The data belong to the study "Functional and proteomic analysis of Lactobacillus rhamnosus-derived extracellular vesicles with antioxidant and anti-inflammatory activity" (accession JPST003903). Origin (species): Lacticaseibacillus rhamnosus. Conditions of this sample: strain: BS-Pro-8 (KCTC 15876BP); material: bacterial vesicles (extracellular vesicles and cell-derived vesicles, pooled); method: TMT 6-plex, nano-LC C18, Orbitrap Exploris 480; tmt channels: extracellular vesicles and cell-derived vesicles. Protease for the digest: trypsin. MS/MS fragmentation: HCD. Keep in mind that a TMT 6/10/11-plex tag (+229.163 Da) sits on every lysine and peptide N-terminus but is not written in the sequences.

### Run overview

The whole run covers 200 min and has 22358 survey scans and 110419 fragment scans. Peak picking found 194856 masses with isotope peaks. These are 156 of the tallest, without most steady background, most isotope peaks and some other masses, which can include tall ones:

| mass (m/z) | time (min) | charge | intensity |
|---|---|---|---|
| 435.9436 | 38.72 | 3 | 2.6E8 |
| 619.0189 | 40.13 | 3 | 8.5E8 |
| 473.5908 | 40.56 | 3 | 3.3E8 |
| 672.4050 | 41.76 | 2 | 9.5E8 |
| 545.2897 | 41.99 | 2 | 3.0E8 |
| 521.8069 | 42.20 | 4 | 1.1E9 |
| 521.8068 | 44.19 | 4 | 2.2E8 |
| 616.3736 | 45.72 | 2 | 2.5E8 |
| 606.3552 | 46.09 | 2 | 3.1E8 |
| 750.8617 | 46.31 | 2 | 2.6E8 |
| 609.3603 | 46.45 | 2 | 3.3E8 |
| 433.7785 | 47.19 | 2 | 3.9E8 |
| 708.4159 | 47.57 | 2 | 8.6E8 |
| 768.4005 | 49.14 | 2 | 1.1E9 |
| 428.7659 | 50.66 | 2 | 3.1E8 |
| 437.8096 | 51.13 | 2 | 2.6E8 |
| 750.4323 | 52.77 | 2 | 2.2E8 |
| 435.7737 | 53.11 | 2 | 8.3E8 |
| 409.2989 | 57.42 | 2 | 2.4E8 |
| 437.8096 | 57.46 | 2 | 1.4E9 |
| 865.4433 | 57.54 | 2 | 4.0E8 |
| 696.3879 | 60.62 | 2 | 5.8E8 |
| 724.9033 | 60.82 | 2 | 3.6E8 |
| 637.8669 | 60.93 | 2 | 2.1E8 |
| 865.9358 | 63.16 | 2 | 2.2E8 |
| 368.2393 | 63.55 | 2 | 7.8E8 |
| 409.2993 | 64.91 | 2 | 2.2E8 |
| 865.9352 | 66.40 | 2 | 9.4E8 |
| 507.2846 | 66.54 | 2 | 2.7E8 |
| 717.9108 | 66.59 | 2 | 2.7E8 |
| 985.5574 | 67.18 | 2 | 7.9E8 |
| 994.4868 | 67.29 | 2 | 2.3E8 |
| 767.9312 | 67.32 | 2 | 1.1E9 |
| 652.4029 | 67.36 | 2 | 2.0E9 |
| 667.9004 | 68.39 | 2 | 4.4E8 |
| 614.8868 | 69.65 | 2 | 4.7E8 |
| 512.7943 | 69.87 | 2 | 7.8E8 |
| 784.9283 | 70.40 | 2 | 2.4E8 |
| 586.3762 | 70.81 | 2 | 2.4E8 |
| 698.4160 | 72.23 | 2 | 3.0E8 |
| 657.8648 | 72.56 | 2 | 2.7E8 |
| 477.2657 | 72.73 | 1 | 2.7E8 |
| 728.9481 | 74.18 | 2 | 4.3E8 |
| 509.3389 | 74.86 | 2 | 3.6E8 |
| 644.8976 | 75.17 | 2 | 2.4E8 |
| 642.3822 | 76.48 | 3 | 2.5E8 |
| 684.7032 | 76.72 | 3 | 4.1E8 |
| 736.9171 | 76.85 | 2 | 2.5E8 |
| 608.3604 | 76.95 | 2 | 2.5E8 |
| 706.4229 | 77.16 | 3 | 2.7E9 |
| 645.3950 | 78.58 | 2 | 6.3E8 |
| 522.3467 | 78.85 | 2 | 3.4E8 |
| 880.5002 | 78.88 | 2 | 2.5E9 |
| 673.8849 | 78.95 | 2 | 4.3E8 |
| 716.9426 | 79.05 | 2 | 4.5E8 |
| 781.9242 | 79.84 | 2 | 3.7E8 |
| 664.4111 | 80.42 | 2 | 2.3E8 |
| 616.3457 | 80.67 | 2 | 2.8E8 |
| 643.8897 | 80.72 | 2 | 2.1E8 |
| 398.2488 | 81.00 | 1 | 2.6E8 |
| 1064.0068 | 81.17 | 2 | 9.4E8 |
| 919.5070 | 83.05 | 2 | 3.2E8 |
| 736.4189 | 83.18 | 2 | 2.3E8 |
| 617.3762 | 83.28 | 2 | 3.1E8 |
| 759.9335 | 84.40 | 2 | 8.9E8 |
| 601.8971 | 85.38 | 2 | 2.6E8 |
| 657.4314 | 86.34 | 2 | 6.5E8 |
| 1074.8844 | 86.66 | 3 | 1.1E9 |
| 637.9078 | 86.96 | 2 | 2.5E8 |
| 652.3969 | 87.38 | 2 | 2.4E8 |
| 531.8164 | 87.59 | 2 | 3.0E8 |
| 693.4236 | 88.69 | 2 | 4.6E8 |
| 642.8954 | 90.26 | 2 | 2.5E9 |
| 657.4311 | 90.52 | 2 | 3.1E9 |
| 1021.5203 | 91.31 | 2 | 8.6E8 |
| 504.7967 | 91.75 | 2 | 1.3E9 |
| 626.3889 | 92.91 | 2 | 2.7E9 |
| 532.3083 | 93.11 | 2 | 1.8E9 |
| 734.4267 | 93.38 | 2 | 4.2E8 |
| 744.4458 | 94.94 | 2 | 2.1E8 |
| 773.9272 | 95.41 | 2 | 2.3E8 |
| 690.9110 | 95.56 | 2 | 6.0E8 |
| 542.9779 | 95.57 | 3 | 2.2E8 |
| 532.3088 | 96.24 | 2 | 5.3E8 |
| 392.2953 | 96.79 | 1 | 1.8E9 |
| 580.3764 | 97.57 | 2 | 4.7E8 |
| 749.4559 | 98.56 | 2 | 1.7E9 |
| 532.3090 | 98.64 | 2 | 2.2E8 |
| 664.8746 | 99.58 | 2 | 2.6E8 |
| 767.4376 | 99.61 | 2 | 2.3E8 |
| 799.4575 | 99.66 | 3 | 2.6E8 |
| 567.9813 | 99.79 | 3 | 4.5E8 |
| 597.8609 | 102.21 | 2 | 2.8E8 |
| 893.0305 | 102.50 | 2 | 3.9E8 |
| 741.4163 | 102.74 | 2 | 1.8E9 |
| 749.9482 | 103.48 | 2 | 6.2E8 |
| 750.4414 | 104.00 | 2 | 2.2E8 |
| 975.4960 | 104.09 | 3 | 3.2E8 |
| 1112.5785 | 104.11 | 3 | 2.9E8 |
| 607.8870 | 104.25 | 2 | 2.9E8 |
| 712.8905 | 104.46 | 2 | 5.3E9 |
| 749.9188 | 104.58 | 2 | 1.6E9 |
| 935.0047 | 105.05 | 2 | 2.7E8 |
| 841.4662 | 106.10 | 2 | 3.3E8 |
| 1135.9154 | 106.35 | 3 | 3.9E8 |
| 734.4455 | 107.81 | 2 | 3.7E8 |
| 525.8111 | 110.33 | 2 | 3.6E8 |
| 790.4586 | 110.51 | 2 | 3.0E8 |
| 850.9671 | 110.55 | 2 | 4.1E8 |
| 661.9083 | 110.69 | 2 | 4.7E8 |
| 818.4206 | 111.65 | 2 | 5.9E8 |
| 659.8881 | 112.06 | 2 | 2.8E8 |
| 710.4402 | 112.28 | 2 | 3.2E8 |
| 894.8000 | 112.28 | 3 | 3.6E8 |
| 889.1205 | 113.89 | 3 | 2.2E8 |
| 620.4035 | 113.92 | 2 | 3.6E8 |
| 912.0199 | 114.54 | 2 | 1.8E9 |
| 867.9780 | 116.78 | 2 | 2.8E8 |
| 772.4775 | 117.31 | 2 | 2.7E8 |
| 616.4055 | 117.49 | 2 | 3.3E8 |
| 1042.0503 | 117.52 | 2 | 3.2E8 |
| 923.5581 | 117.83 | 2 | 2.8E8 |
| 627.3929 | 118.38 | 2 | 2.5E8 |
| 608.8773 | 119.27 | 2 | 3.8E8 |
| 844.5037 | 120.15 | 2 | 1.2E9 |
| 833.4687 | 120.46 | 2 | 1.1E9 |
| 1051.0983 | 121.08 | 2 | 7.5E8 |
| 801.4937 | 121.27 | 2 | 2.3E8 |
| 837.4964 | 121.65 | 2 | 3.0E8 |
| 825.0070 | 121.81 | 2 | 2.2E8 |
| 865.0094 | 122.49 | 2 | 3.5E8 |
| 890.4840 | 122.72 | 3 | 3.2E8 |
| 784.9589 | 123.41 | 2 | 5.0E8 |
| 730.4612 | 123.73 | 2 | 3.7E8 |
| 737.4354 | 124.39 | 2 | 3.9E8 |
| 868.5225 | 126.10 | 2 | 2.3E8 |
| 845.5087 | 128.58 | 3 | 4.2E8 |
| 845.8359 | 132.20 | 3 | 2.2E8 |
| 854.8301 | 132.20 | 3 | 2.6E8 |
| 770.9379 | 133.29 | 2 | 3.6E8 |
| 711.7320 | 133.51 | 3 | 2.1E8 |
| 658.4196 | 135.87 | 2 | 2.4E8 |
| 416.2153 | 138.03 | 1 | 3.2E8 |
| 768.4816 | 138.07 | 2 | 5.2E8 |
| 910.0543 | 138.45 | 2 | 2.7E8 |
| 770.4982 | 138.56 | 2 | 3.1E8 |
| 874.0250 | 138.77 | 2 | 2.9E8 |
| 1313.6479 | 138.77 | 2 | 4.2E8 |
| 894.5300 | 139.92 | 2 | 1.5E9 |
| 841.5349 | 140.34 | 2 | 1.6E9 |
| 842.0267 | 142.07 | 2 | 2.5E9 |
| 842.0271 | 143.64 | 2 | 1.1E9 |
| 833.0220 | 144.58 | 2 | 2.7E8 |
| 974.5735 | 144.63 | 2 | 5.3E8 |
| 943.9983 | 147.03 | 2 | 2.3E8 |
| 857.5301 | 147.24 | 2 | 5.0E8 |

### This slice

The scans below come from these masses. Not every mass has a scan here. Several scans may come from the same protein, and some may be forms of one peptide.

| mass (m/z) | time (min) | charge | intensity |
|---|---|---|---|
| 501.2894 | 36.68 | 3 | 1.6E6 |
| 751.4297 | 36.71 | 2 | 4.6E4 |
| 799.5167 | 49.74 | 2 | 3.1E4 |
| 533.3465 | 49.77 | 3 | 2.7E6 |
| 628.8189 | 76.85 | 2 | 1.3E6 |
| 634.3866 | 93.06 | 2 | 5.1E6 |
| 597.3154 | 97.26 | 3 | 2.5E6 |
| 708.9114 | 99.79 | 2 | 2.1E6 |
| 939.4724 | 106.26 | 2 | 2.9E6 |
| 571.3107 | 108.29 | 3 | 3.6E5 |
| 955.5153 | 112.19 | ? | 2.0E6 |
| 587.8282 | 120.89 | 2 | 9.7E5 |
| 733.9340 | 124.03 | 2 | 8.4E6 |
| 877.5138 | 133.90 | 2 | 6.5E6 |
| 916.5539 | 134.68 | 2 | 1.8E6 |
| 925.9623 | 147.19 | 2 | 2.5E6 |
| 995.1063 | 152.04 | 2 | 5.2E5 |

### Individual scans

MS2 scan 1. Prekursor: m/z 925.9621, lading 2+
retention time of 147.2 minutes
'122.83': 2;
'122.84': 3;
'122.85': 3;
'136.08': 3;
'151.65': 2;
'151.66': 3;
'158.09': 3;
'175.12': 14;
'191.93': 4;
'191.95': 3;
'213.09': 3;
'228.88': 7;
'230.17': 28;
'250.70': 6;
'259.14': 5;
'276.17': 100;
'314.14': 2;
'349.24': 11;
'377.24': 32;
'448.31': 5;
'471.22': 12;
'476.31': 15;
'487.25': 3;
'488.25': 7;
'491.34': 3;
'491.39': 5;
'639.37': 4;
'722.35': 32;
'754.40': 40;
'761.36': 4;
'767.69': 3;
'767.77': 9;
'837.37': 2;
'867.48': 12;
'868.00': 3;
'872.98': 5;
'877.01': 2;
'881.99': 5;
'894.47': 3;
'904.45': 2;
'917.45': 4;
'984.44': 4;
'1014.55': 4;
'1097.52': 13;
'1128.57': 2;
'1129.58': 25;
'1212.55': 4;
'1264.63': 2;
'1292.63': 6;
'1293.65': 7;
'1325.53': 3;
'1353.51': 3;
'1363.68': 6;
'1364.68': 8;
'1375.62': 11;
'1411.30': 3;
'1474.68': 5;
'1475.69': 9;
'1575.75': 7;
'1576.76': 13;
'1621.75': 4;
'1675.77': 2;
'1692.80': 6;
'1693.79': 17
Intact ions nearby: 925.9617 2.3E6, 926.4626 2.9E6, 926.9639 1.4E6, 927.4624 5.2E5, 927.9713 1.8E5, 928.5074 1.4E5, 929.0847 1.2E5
Marked peaks: 136.08 = immonium Y; 158.09 = y1-NH3; 175.12 = y1; 213.09 = internal-PD; 230.17 = cleaved tag; 259.14 = y2-NH3; 276.17 = y2; 314.14 = internal-PDT; 349.24 = a1; 377.24 = b1; 448.31 = a2; 471.22 = y4-NH3; 476.31 = b2; 488.25 = y4; 639.37 = b3; 722.35 = y6; 754.40 = b4; 837.37 = y7; 867.48 = b5; 917.45 = prec-NH3(2+); 984.44 = y8; 1014.55 = b6; 1097.52 = y9; 1129.58 = b7; 1212.55 = y10; 1292.63 = b8; 1293.65 = b8 isotope; 1363.68 = b9; 1364.68 = b9 isotope; 1375.62 = y11; 1474.68 = y12; 1575.75 = b11
Leading candidate: FVYDIFDYAPDTR
Assignment confidence: almost certain, 99%
From: Glycosyl transferase family 1 (CYJ91_08870, A0AAP8J154)

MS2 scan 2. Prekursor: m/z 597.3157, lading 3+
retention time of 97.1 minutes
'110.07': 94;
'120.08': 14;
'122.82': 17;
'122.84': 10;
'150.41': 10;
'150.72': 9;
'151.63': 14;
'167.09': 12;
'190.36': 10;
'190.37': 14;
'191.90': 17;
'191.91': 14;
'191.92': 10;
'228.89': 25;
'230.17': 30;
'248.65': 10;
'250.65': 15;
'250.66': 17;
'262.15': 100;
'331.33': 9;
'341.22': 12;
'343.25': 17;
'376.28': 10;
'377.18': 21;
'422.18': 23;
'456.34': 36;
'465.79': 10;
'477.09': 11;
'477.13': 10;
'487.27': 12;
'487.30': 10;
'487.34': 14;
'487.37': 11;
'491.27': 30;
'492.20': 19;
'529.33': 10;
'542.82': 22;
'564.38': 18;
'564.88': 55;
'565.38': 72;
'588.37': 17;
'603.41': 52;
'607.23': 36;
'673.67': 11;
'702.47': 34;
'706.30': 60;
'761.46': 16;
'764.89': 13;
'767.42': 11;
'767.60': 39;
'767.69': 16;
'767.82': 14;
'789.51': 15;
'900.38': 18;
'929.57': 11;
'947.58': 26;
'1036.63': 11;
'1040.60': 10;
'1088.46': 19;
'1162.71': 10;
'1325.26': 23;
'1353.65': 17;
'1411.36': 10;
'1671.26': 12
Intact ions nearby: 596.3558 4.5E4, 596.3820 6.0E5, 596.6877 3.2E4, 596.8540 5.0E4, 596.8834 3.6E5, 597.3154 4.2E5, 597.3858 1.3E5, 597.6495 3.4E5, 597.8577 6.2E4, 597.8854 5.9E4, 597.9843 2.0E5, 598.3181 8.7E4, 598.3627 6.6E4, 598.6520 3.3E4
Marked peaks: 110.07 = immonium H; 120.08 = immonium F; 230.17 = cleaved tag; 262.15 = y2; 343.25 = b1; 377.18 = y3; 422.18 = y7(2+); 456.34 = b2; 492.20 = y4; 542.82 = b8(2+); 603.41 = b3; 607.23 = y5; 702.47 = b4; 706.30 = y6; 764.89 = b12(2+); 789.51 = b5; 900.38 = y8; 929.57 = b7-H2O; 947.58 = b7; 1088.46 = y10
Leading candidate: ILFVSTGHVDDDSR
Assignment confidence: almost certain, 99%
From: Glycosyl transferase family 1 (CYJ91_08870, A0AAP8J154)

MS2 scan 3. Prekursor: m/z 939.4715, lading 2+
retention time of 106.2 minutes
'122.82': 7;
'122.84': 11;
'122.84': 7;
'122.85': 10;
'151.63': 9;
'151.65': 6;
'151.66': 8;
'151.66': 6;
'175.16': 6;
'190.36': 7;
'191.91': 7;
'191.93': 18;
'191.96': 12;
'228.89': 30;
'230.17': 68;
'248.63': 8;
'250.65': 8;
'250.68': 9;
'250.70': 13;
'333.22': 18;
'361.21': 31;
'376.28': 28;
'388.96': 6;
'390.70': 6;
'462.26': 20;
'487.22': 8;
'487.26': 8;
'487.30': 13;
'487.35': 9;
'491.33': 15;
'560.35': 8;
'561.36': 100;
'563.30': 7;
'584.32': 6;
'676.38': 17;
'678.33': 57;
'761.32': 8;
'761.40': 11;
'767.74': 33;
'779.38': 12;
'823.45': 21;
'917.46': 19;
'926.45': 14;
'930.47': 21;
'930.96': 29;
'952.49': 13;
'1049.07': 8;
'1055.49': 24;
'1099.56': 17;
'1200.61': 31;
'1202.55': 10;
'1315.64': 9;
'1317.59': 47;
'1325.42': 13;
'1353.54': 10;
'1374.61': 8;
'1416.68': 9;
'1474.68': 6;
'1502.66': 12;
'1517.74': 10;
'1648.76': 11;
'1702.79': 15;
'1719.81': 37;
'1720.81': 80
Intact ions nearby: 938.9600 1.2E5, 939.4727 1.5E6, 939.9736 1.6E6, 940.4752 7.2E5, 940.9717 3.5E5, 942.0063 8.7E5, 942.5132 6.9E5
Marked peaks: 230.17 = cleaved tag; 333.22 = a1; 361.21 = b1; 376.28 = y1; 462.26 = b2; 487.30 = y2-NH3; 561.36 = y3; 563.30 = b3; 676.38 = y4; 678.33 = b4; 779.38 = b5; 823.45 = y5; 926.45 = b6; 930.47 = prec-H2O(2+); 930.96 = prec-NH3(2+); 952.49 = y6; 1055.49 = b7; 1099.56 = y7; 1200.61 = y8; 1202.55 = b8; 1315.64 = y9; 1317.59 = b9; 1374.61 = b10; 1416.68 = y10; 1474.68 = a11; 1502.66 = b11; 1517.74 = y11
Leading candidate: MTTDTFEFDGQK
Assignment confidence: almost certain, 99%
From: Glycosyl transferase family 1 (CYJ91_08870, A0AAP8J154)

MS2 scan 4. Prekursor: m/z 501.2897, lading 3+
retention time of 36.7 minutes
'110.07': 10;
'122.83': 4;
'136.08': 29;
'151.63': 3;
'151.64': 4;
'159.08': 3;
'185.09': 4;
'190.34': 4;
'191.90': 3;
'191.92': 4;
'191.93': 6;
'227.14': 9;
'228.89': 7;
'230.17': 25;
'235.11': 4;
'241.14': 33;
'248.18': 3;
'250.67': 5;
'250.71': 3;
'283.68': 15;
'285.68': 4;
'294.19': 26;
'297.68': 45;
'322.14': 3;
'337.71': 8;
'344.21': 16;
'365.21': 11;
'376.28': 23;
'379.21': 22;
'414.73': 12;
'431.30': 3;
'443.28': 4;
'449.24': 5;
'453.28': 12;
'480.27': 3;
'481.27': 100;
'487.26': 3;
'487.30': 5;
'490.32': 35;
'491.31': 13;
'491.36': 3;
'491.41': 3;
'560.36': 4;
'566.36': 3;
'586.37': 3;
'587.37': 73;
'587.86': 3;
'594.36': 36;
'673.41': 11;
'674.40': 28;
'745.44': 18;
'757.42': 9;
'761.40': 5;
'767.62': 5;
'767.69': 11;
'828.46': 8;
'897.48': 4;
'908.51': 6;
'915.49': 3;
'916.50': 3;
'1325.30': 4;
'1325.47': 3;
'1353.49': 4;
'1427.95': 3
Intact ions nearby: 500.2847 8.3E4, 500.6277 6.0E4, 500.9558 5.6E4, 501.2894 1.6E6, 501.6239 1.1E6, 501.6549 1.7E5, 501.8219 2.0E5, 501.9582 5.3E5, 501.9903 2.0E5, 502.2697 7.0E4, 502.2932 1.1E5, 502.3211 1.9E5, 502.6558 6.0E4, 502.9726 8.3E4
Marked peaks: 110.07 = immonium H; 136.08 = immonium Y; 159.08 = internal-AS; 185.09 = internal-SP; 230.17 = cleaved tag; 235.11 = internal-YA; 241.14 = b2(2+); 285.68 = y3-NH3(2+); 294.19 = y3(2+); 297.68 = b3(2+); 322.14 = internal-YAS; 337.71 = y4(2+); 344.21 = b1; 376.28 = y1; 379.21 = b4(2+); 414.73 = b5(2+); 449.24 = b6-H2O(2+); 453.28 = a2; 481.27 = b2; 490.32 = y2; 566.36 = a3; 587.37 = y3; 594.36 = b3; 674.40 = y4; 745.44 = y5; 757.42 = b4; 828.46 = b5; 897.48 = b6-H2O; 908.51 = y6; 915.49 = b6; 916.50 = b6 isotope
Leading candidate: NHLYASPNK
Assignment confidence: almost certain, 99%
From: Glycosyl transferase family 1 (CYJ91_08870, A0AAP8J154)

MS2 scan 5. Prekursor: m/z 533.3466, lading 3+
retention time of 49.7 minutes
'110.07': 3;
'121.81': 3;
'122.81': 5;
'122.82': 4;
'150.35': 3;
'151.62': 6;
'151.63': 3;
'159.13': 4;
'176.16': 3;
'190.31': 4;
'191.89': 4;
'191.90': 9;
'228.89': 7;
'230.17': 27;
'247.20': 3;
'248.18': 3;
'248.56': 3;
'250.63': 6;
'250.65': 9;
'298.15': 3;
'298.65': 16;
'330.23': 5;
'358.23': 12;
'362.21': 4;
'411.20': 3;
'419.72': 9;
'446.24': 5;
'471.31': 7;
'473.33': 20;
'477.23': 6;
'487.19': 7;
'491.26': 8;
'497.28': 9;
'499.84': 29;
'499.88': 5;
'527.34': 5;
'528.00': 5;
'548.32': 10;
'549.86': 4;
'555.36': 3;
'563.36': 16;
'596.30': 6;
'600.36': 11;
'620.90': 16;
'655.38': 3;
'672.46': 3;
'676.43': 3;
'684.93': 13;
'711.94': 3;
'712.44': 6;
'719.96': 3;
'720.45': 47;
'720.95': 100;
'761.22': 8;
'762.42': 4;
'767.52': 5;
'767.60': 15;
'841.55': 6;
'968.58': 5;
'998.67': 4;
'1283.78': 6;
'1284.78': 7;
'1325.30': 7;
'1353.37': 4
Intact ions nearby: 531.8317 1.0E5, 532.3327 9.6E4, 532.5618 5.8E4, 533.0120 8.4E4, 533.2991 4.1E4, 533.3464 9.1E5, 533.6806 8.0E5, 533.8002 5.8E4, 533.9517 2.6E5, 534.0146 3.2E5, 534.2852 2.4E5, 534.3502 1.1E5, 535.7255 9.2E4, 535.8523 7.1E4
Marked peaks: 230.17 = cleaved tag; 330.23 = a1; 358.23 = b1; 471.31 = b2; 473.33 = y2; 499.84 = y5(2+); 527.34 = prec-H2O(3+); 555.36 = y6-H2O(2+); 563.36 = b6(2+); 600.36 = b3; 620.90 = y7(2+); 998.67 = y5
Leading candidate: QIEPAKPK
Assignment confidence: highly likely, 95%
From: Glycosyl transferase family 1 (CYJ91_08870, A0AAP8J154)

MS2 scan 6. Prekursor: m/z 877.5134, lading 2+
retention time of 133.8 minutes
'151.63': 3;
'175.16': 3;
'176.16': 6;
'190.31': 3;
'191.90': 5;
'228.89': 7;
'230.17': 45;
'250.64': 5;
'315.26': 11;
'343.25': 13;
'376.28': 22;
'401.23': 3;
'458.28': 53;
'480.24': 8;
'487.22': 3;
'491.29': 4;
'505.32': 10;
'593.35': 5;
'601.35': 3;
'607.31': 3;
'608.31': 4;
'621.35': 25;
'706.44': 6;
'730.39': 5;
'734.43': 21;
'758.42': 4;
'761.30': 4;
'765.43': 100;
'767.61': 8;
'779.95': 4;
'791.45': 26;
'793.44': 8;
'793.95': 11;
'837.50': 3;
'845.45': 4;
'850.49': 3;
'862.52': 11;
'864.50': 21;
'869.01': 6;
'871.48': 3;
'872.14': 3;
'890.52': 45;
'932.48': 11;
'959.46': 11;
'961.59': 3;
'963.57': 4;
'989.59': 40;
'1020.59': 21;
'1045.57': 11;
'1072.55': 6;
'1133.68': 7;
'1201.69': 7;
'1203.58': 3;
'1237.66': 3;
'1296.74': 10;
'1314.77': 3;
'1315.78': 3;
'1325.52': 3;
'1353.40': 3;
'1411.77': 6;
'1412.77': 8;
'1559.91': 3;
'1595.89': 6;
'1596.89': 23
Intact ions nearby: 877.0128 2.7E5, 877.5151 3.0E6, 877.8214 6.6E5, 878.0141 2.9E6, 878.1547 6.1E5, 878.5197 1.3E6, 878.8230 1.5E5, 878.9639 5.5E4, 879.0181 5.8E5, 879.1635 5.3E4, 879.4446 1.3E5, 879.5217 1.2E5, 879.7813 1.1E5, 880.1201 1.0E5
Marked peaks: 230.17 = cleaved tag; 315.26 = a1; 343.25 = b1; 376.28 = y1; 458.28 = b2; 505.32 = y2; 593.35 = a3; 621.35 = b3; 706.44 = a4; 734.43 = b4; 765.43 = y4; 791.45 = b5; 862.52 = a6; 864.50 = y5; 890.52 = b6; 961.59 = a7; 963.57 = y6; 989.59 = b7; 1020.59 = y7; 1133.68 = y8; 1296.74 = y9; 1411.77 = y10; 1412.77 = y10 isotope
Leading candidate: IDYLGVVPYEK
Assignment confidence: almost certain, 99%
From: Glycosyl transferase family 1 (CYJ91_08870, A0AAP8J154)

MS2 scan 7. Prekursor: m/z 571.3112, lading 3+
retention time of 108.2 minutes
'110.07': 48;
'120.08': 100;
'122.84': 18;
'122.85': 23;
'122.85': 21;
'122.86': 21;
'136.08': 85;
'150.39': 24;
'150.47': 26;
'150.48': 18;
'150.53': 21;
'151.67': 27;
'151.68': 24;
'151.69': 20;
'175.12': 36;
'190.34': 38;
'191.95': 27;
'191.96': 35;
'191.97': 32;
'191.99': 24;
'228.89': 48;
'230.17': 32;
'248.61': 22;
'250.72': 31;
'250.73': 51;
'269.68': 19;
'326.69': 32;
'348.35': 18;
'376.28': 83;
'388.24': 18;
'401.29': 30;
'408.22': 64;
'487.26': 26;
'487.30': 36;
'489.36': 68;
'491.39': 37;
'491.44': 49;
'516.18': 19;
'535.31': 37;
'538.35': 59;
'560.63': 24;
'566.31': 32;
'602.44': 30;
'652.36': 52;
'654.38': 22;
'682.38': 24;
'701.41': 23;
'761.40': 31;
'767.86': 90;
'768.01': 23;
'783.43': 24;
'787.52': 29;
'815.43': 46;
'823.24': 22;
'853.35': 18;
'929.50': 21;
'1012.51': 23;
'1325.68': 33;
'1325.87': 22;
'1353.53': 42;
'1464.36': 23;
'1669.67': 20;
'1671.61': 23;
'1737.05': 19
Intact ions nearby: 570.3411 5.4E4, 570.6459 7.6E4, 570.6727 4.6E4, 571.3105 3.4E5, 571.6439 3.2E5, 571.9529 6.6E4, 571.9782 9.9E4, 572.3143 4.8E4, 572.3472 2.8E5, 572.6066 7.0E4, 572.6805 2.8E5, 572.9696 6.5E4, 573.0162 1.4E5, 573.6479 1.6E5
Marked peaks: 110.07 = immonium H; 120.08 = immonium F; 136.08 = immonium Y; 175.12 = y1; 230.17 = cleaved tag; 269.68 = y4(2+); 388.24 = b2; 401.29 = y3; 535.31 = b3; 538.35 = y4; 654.38 = a4; 682.38 = b4; 701.41 = y5; 783.43 = b5; 929.50 = y7
Leading candidate: ASFFTNNYHLLR
Assignment confidence: almost certain, 99%
From: YdcF family protein (CYJ91_10575, A0AAP8J085)

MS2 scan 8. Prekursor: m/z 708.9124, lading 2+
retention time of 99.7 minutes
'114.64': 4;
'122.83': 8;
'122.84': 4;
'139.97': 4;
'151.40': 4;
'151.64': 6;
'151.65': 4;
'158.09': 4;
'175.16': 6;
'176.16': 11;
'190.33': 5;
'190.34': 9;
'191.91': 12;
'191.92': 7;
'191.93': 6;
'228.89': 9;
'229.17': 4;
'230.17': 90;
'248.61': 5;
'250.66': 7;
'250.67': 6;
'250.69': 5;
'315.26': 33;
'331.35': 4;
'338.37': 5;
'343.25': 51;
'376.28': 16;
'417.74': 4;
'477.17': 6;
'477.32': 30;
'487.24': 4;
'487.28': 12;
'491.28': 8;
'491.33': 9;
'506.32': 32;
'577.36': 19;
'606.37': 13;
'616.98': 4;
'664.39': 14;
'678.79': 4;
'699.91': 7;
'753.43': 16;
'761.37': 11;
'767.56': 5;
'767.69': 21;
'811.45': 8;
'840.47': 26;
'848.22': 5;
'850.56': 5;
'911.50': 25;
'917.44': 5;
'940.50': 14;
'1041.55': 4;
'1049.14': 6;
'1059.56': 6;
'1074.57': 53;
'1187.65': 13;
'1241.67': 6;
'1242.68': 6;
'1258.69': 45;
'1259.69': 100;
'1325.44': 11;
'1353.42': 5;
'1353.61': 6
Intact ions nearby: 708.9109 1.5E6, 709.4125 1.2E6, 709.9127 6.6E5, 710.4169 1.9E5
Marked peaks: 230.17 = cleaved tag; 315.26 = a1; 343.25 = b1; 376.28 = y1; 477.32 = y2; 506.32 = b2; 577.36 = b3; 606.37 = y3; 664.39 = b4; 699.91 = prec-H2O(2+); 753.43 = y4; 811.45 = b5; 840.47 = y5; 911.50 = y6; 940.50 = b6; 1041.55 = b7; 1074.57 = y7
Leading candidate: IYASFETK
Assignment confidence: almost certain, 99%
From: Glycosyl transferase family 1 (CYJ91_08870, A0AAP8J154)

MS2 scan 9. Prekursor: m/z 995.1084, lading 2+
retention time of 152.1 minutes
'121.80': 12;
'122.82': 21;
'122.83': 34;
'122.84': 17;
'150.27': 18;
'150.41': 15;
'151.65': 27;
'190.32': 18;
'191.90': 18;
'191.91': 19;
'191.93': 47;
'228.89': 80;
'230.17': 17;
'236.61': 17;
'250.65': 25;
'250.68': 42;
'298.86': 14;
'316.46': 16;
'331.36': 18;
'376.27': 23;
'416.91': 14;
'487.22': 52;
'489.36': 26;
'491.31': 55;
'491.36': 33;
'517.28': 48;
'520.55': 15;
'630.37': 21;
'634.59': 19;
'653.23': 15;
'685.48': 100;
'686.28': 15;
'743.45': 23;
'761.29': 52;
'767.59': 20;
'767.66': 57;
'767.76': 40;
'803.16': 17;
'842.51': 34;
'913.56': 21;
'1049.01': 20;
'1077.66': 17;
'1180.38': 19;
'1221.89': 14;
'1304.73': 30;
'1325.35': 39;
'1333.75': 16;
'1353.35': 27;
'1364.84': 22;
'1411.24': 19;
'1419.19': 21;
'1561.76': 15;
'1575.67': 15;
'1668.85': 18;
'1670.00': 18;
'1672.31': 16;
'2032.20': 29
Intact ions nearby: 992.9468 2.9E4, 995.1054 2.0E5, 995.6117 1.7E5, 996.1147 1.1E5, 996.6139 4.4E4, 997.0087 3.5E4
Marked peaks: 230.17 = cleaved tag; 376.27 = y1; 489.36 = y2; 517.28 = b3; 630.37 = b4; 685.48 = y4; 743.45 = b5; 842.51 = b6; 913.56 = b7; 1304.73 = b10
Leading candidate: TADILVALYDPVLK
Assignment confidence: almost certain, 99%
From: Glycosyl transferase family 1 (CYJ91_08870, A0AAP8J154)

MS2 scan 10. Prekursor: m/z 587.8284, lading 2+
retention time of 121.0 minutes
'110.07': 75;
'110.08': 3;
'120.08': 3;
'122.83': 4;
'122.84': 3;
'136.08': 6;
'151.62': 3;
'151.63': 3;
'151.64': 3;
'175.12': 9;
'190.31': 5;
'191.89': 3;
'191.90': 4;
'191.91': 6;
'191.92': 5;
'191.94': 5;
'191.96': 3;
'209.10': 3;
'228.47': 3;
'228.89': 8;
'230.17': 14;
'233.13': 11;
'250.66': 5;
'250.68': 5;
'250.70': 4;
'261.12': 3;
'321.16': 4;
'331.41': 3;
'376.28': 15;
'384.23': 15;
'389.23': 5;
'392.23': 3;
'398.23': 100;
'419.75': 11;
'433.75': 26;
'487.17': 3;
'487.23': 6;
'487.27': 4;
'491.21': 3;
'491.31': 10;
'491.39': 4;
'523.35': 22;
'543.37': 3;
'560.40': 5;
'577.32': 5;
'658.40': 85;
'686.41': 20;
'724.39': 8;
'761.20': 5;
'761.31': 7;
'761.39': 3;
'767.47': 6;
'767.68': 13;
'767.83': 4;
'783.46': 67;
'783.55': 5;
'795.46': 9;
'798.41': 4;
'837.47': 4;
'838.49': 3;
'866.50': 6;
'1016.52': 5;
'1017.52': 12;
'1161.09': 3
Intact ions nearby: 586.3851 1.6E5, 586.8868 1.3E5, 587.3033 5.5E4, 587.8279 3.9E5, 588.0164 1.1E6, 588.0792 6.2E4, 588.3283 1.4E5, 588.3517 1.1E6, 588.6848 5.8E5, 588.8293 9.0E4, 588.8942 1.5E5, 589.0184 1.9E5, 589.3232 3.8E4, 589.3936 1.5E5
Marked peaks: 120.08 = immonium F; 136.08 = immonium Y; 175.12 = y1; 230.17 = cleaved tag; 321.16 = y2-NH3; 577.32 = b3; 724.39 = b4; 798.41 = y6; 837.47 = b5
Leading candidate: FEAFLYR
Assignment confidence: more likely than not, 75%
From: Glycosyl transferase family 1 (CYJ91_08870, A0AAP8J154), if the peptide is right
Likely interfering peptide: VTLDHAIPYFK [z=3] - 376.28 = y1; 523.35 = y2; 543.37 = b3; 658.40 = b4; 686.41 = y3; 783.46 = y4; 795.46 = b5; 866.50 = b6

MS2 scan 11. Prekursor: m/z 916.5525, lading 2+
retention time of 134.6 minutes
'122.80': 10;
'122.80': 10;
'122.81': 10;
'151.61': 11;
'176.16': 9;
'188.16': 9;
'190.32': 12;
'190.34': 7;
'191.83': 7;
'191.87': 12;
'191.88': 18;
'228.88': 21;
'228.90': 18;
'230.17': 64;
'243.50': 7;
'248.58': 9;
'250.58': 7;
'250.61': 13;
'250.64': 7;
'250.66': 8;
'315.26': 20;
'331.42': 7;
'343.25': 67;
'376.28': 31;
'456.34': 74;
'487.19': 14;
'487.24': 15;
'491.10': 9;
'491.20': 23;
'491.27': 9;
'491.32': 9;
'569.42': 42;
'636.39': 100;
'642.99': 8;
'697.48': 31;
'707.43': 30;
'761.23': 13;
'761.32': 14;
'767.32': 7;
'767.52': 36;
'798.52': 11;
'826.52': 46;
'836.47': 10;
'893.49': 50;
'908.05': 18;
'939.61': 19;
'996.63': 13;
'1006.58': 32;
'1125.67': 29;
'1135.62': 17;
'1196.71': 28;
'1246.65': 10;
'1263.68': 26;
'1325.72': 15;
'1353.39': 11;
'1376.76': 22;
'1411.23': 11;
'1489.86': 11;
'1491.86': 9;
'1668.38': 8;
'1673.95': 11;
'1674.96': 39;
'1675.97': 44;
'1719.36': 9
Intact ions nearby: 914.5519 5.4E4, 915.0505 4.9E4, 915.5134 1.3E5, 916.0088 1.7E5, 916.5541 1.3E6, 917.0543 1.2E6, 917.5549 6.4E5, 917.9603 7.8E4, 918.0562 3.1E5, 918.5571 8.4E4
Marked peaks: 230.17 = cleaved tag; 315.26 = a1; 343.25 = b1; 376.28 = y1; 456.34 = b2; 569.42 = b3; 636.39 = y3; 697.48 = b4; 707.43 = y4; 798.52 = a5; 826.52 = b5; 836.47 = y5; 893.49 = y6; 939.61 = b6; 996.63 = b7; 1006.58 = y7; 1125.67 = b8; 1135.62 = y8; 1196.71 = b9; 1246.65 = y9-NH3; 1263.68 = y9; 1376.76 = y10; 1489.86 = y11
Leading candidate: LIIQEIGEAPYK
Assignment confidence: almost certain, 99%
From: YdcF family protein (CYJ91_10575, A0AAP8J085)

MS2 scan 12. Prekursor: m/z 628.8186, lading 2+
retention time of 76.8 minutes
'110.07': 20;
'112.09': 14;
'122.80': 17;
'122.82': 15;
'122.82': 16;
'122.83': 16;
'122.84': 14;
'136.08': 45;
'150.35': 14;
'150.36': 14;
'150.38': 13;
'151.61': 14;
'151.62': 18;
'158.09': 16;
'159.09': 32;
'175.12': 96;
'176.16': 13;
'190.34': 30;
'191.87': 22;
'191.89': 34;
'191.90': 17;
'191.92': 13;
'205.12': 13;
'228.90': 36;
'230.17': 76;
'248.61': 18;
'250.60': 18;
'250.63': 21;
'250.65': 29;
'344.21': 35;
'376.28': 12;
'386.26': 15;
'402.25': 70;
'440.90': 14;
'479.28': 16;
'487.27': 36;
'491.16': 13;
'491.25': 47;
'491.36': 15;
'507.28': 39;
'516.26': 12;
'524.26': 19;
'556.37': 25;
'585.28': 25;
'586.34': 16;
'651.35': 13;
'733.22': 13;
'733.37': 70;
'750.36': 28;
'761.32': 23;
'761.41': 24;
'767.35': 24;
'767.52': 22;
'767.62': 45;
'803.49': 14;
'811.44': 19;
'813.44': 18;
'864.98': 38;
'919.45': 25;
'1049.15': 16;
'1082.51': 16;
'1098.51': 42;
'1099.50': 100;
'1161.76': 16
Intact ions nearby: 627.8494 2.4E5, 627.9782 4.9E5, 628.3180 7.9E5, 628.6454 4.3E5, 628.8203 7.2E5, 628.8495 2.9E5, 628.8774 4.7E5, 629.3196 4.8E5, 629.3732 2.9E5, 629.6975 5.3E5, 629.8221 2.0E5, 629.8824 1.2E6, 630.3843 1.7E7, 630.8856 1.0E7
Marked peaks: 112.09 = immonium R-NH3; 136.08 = immonium Y; 158.09 = y1-NH3; 159.09 = immonium W; 175.12 = y1; 230.17 = cleaved tag; 344.21 = b1; 479.28 = a2; 507.28 = b2; 524.26 = y3; 733.37 = b4; 750.36 = y5; 919.45 = b5; 1082.51 = b6
Leading candidate: NYPEWYR
Assignment confidence: less likely, 35%
From: Glycosyl transferase family 1 (CYJ91_08870, A0AAP8J154), if the peptide is right

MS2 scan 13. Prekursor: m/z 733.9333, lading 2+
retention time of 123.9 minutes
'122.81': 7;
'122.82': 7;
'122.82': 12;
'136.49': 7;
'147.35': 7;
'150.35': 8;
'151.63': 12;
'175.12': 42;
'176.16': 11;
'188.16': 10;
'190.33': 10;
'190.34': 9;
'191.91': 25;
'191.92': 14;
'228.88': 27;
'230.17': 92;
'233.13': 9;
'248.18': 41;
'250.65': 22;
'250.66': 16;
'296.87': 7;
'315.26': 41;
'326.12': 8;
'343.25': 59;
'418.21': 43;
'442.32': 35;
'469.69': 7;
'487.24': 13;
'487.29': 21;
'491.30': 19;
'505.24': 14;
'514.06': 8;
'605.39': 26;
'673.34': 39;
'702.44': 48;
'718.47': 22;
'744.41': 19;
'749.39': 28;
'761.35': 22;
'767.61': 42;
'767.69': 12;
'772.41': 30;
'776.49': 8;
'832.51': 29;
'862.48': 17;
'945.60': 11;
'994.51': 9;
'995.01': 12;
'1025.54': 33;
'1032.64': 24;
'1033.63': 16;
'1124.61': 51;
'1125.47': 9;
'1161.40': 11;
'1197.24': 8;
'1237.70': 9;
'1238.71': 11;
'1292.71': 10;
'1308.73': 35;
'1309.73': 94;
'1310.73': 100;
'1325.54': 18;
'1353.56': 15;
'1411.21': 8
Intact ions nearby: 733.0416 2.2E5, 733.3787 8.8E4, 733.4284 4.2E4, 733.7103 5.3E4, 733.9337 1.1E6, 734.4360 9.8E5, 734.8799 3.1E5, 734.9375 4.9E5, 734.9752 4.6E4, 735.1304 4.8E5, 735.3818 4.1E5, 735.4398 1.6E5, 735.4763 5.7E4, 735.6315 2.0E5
Marked peaks: 175.12 = y1; 230.17 = cleaved tag; 315.26 = a1; 343.25 = b1; 418.21 = y3-NH3; 442.32 = b2; 505.24 = y4-NH3; 605.39 = b3; 718.47 = b4; 749.39 = y7; 832.51 = b6; 862.48 = y8; 945.60 = b7; 1025.54 = y9; 1032.64 = b8; 1124.61 = y10
Leading candidate: IVYIGGLSPYR
Assignment confidence: almost certain, 99%
From: Glycosyl transferase family 1 (CYJ91_08870, A0AAP8J154)

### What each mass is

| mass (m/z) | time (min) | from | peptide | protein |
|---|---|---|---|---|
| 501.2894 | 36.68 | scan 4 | NHLYASPNK | Glycosyl transferase family 1 (A0AAP8J154) |
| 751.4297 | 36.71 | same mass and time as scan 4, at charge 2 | NHLYASPNK | Glycosyl transferase family 1 (A0AAP8J154) |
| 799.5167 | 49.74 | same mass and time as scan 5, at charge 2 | QIEPAKPK | Glycosyl transferase family 1 (A0AAP8J154) |
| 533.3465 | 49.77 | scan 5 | QIEPAKPK | Glycosyl transferase family 1 (A0AAP8J154) |
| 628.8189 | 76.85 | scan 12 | NYPEWYR (only a guess) | Glycosyl transferase family 1 (A0AAP8J154), if the peptide is right |
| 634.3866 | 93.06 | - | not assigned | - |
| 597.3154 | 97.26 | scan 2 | ILFVSTGHVDDDSR | Glycosyl transferase family 1 (A0AAP8J154) |
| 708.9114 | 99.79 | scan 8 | IYASFETK | Glycosyl transferase family 1 (A0AAP8J154) |
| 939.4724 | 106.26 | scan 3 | MTTDTFEFDGQK | Glycosyl transferase family 1 (A0AAP8J154) |
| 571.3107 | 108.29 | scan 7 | ASFFTNNYHLLR | YdcF family protein (A0AAP8J085) |
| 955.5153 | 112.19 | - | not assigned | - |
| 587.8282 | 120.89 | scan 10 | FEAFLYR (uncertain) | Glycosyl transferase family 1 (A0AAP8J154), if the peptide is right |
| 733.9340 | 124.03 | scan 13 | IVYIGGLSPYR | Glycosyl transferase family 1 (A0AAP8J154) |
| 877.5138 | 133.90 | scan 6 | IDYLGVVPYEK | Glycosyl transferase family 1 (A0AAP8J154) |
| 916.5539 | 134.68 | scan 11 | LIIQEIGEAPYK | YdcF family protein (A0AAP8J085) |
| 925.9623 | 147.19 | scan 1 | FVYDIFDYAPDTR | Glycosyl transferase family 1 (A0AAP8J154) |
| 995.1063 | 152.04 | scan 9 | TADILVALYDPVLK | Glycosyl transferase family 1 (A0AAP8J154) |

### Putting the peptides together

- Scans 1, 2, 3, 4, 5, 6, 8, 9 and 13: 9 peptides of Glycosyl transferase family 1 (CYJ91_08870, A0AAP8J154). These scans cover residues 3-16, 44-55, 120-132, 166-173, 203-213, 252-262, 269-291 and 371-378 of its 378 residues. Scans 10 and 12 may belong here too.
- Scans 7 and 11: 2 peptides of YdcF family protein (CYJ91_10575, A0AAP8J085). These scans cover residues 264-287 of its 352 residues.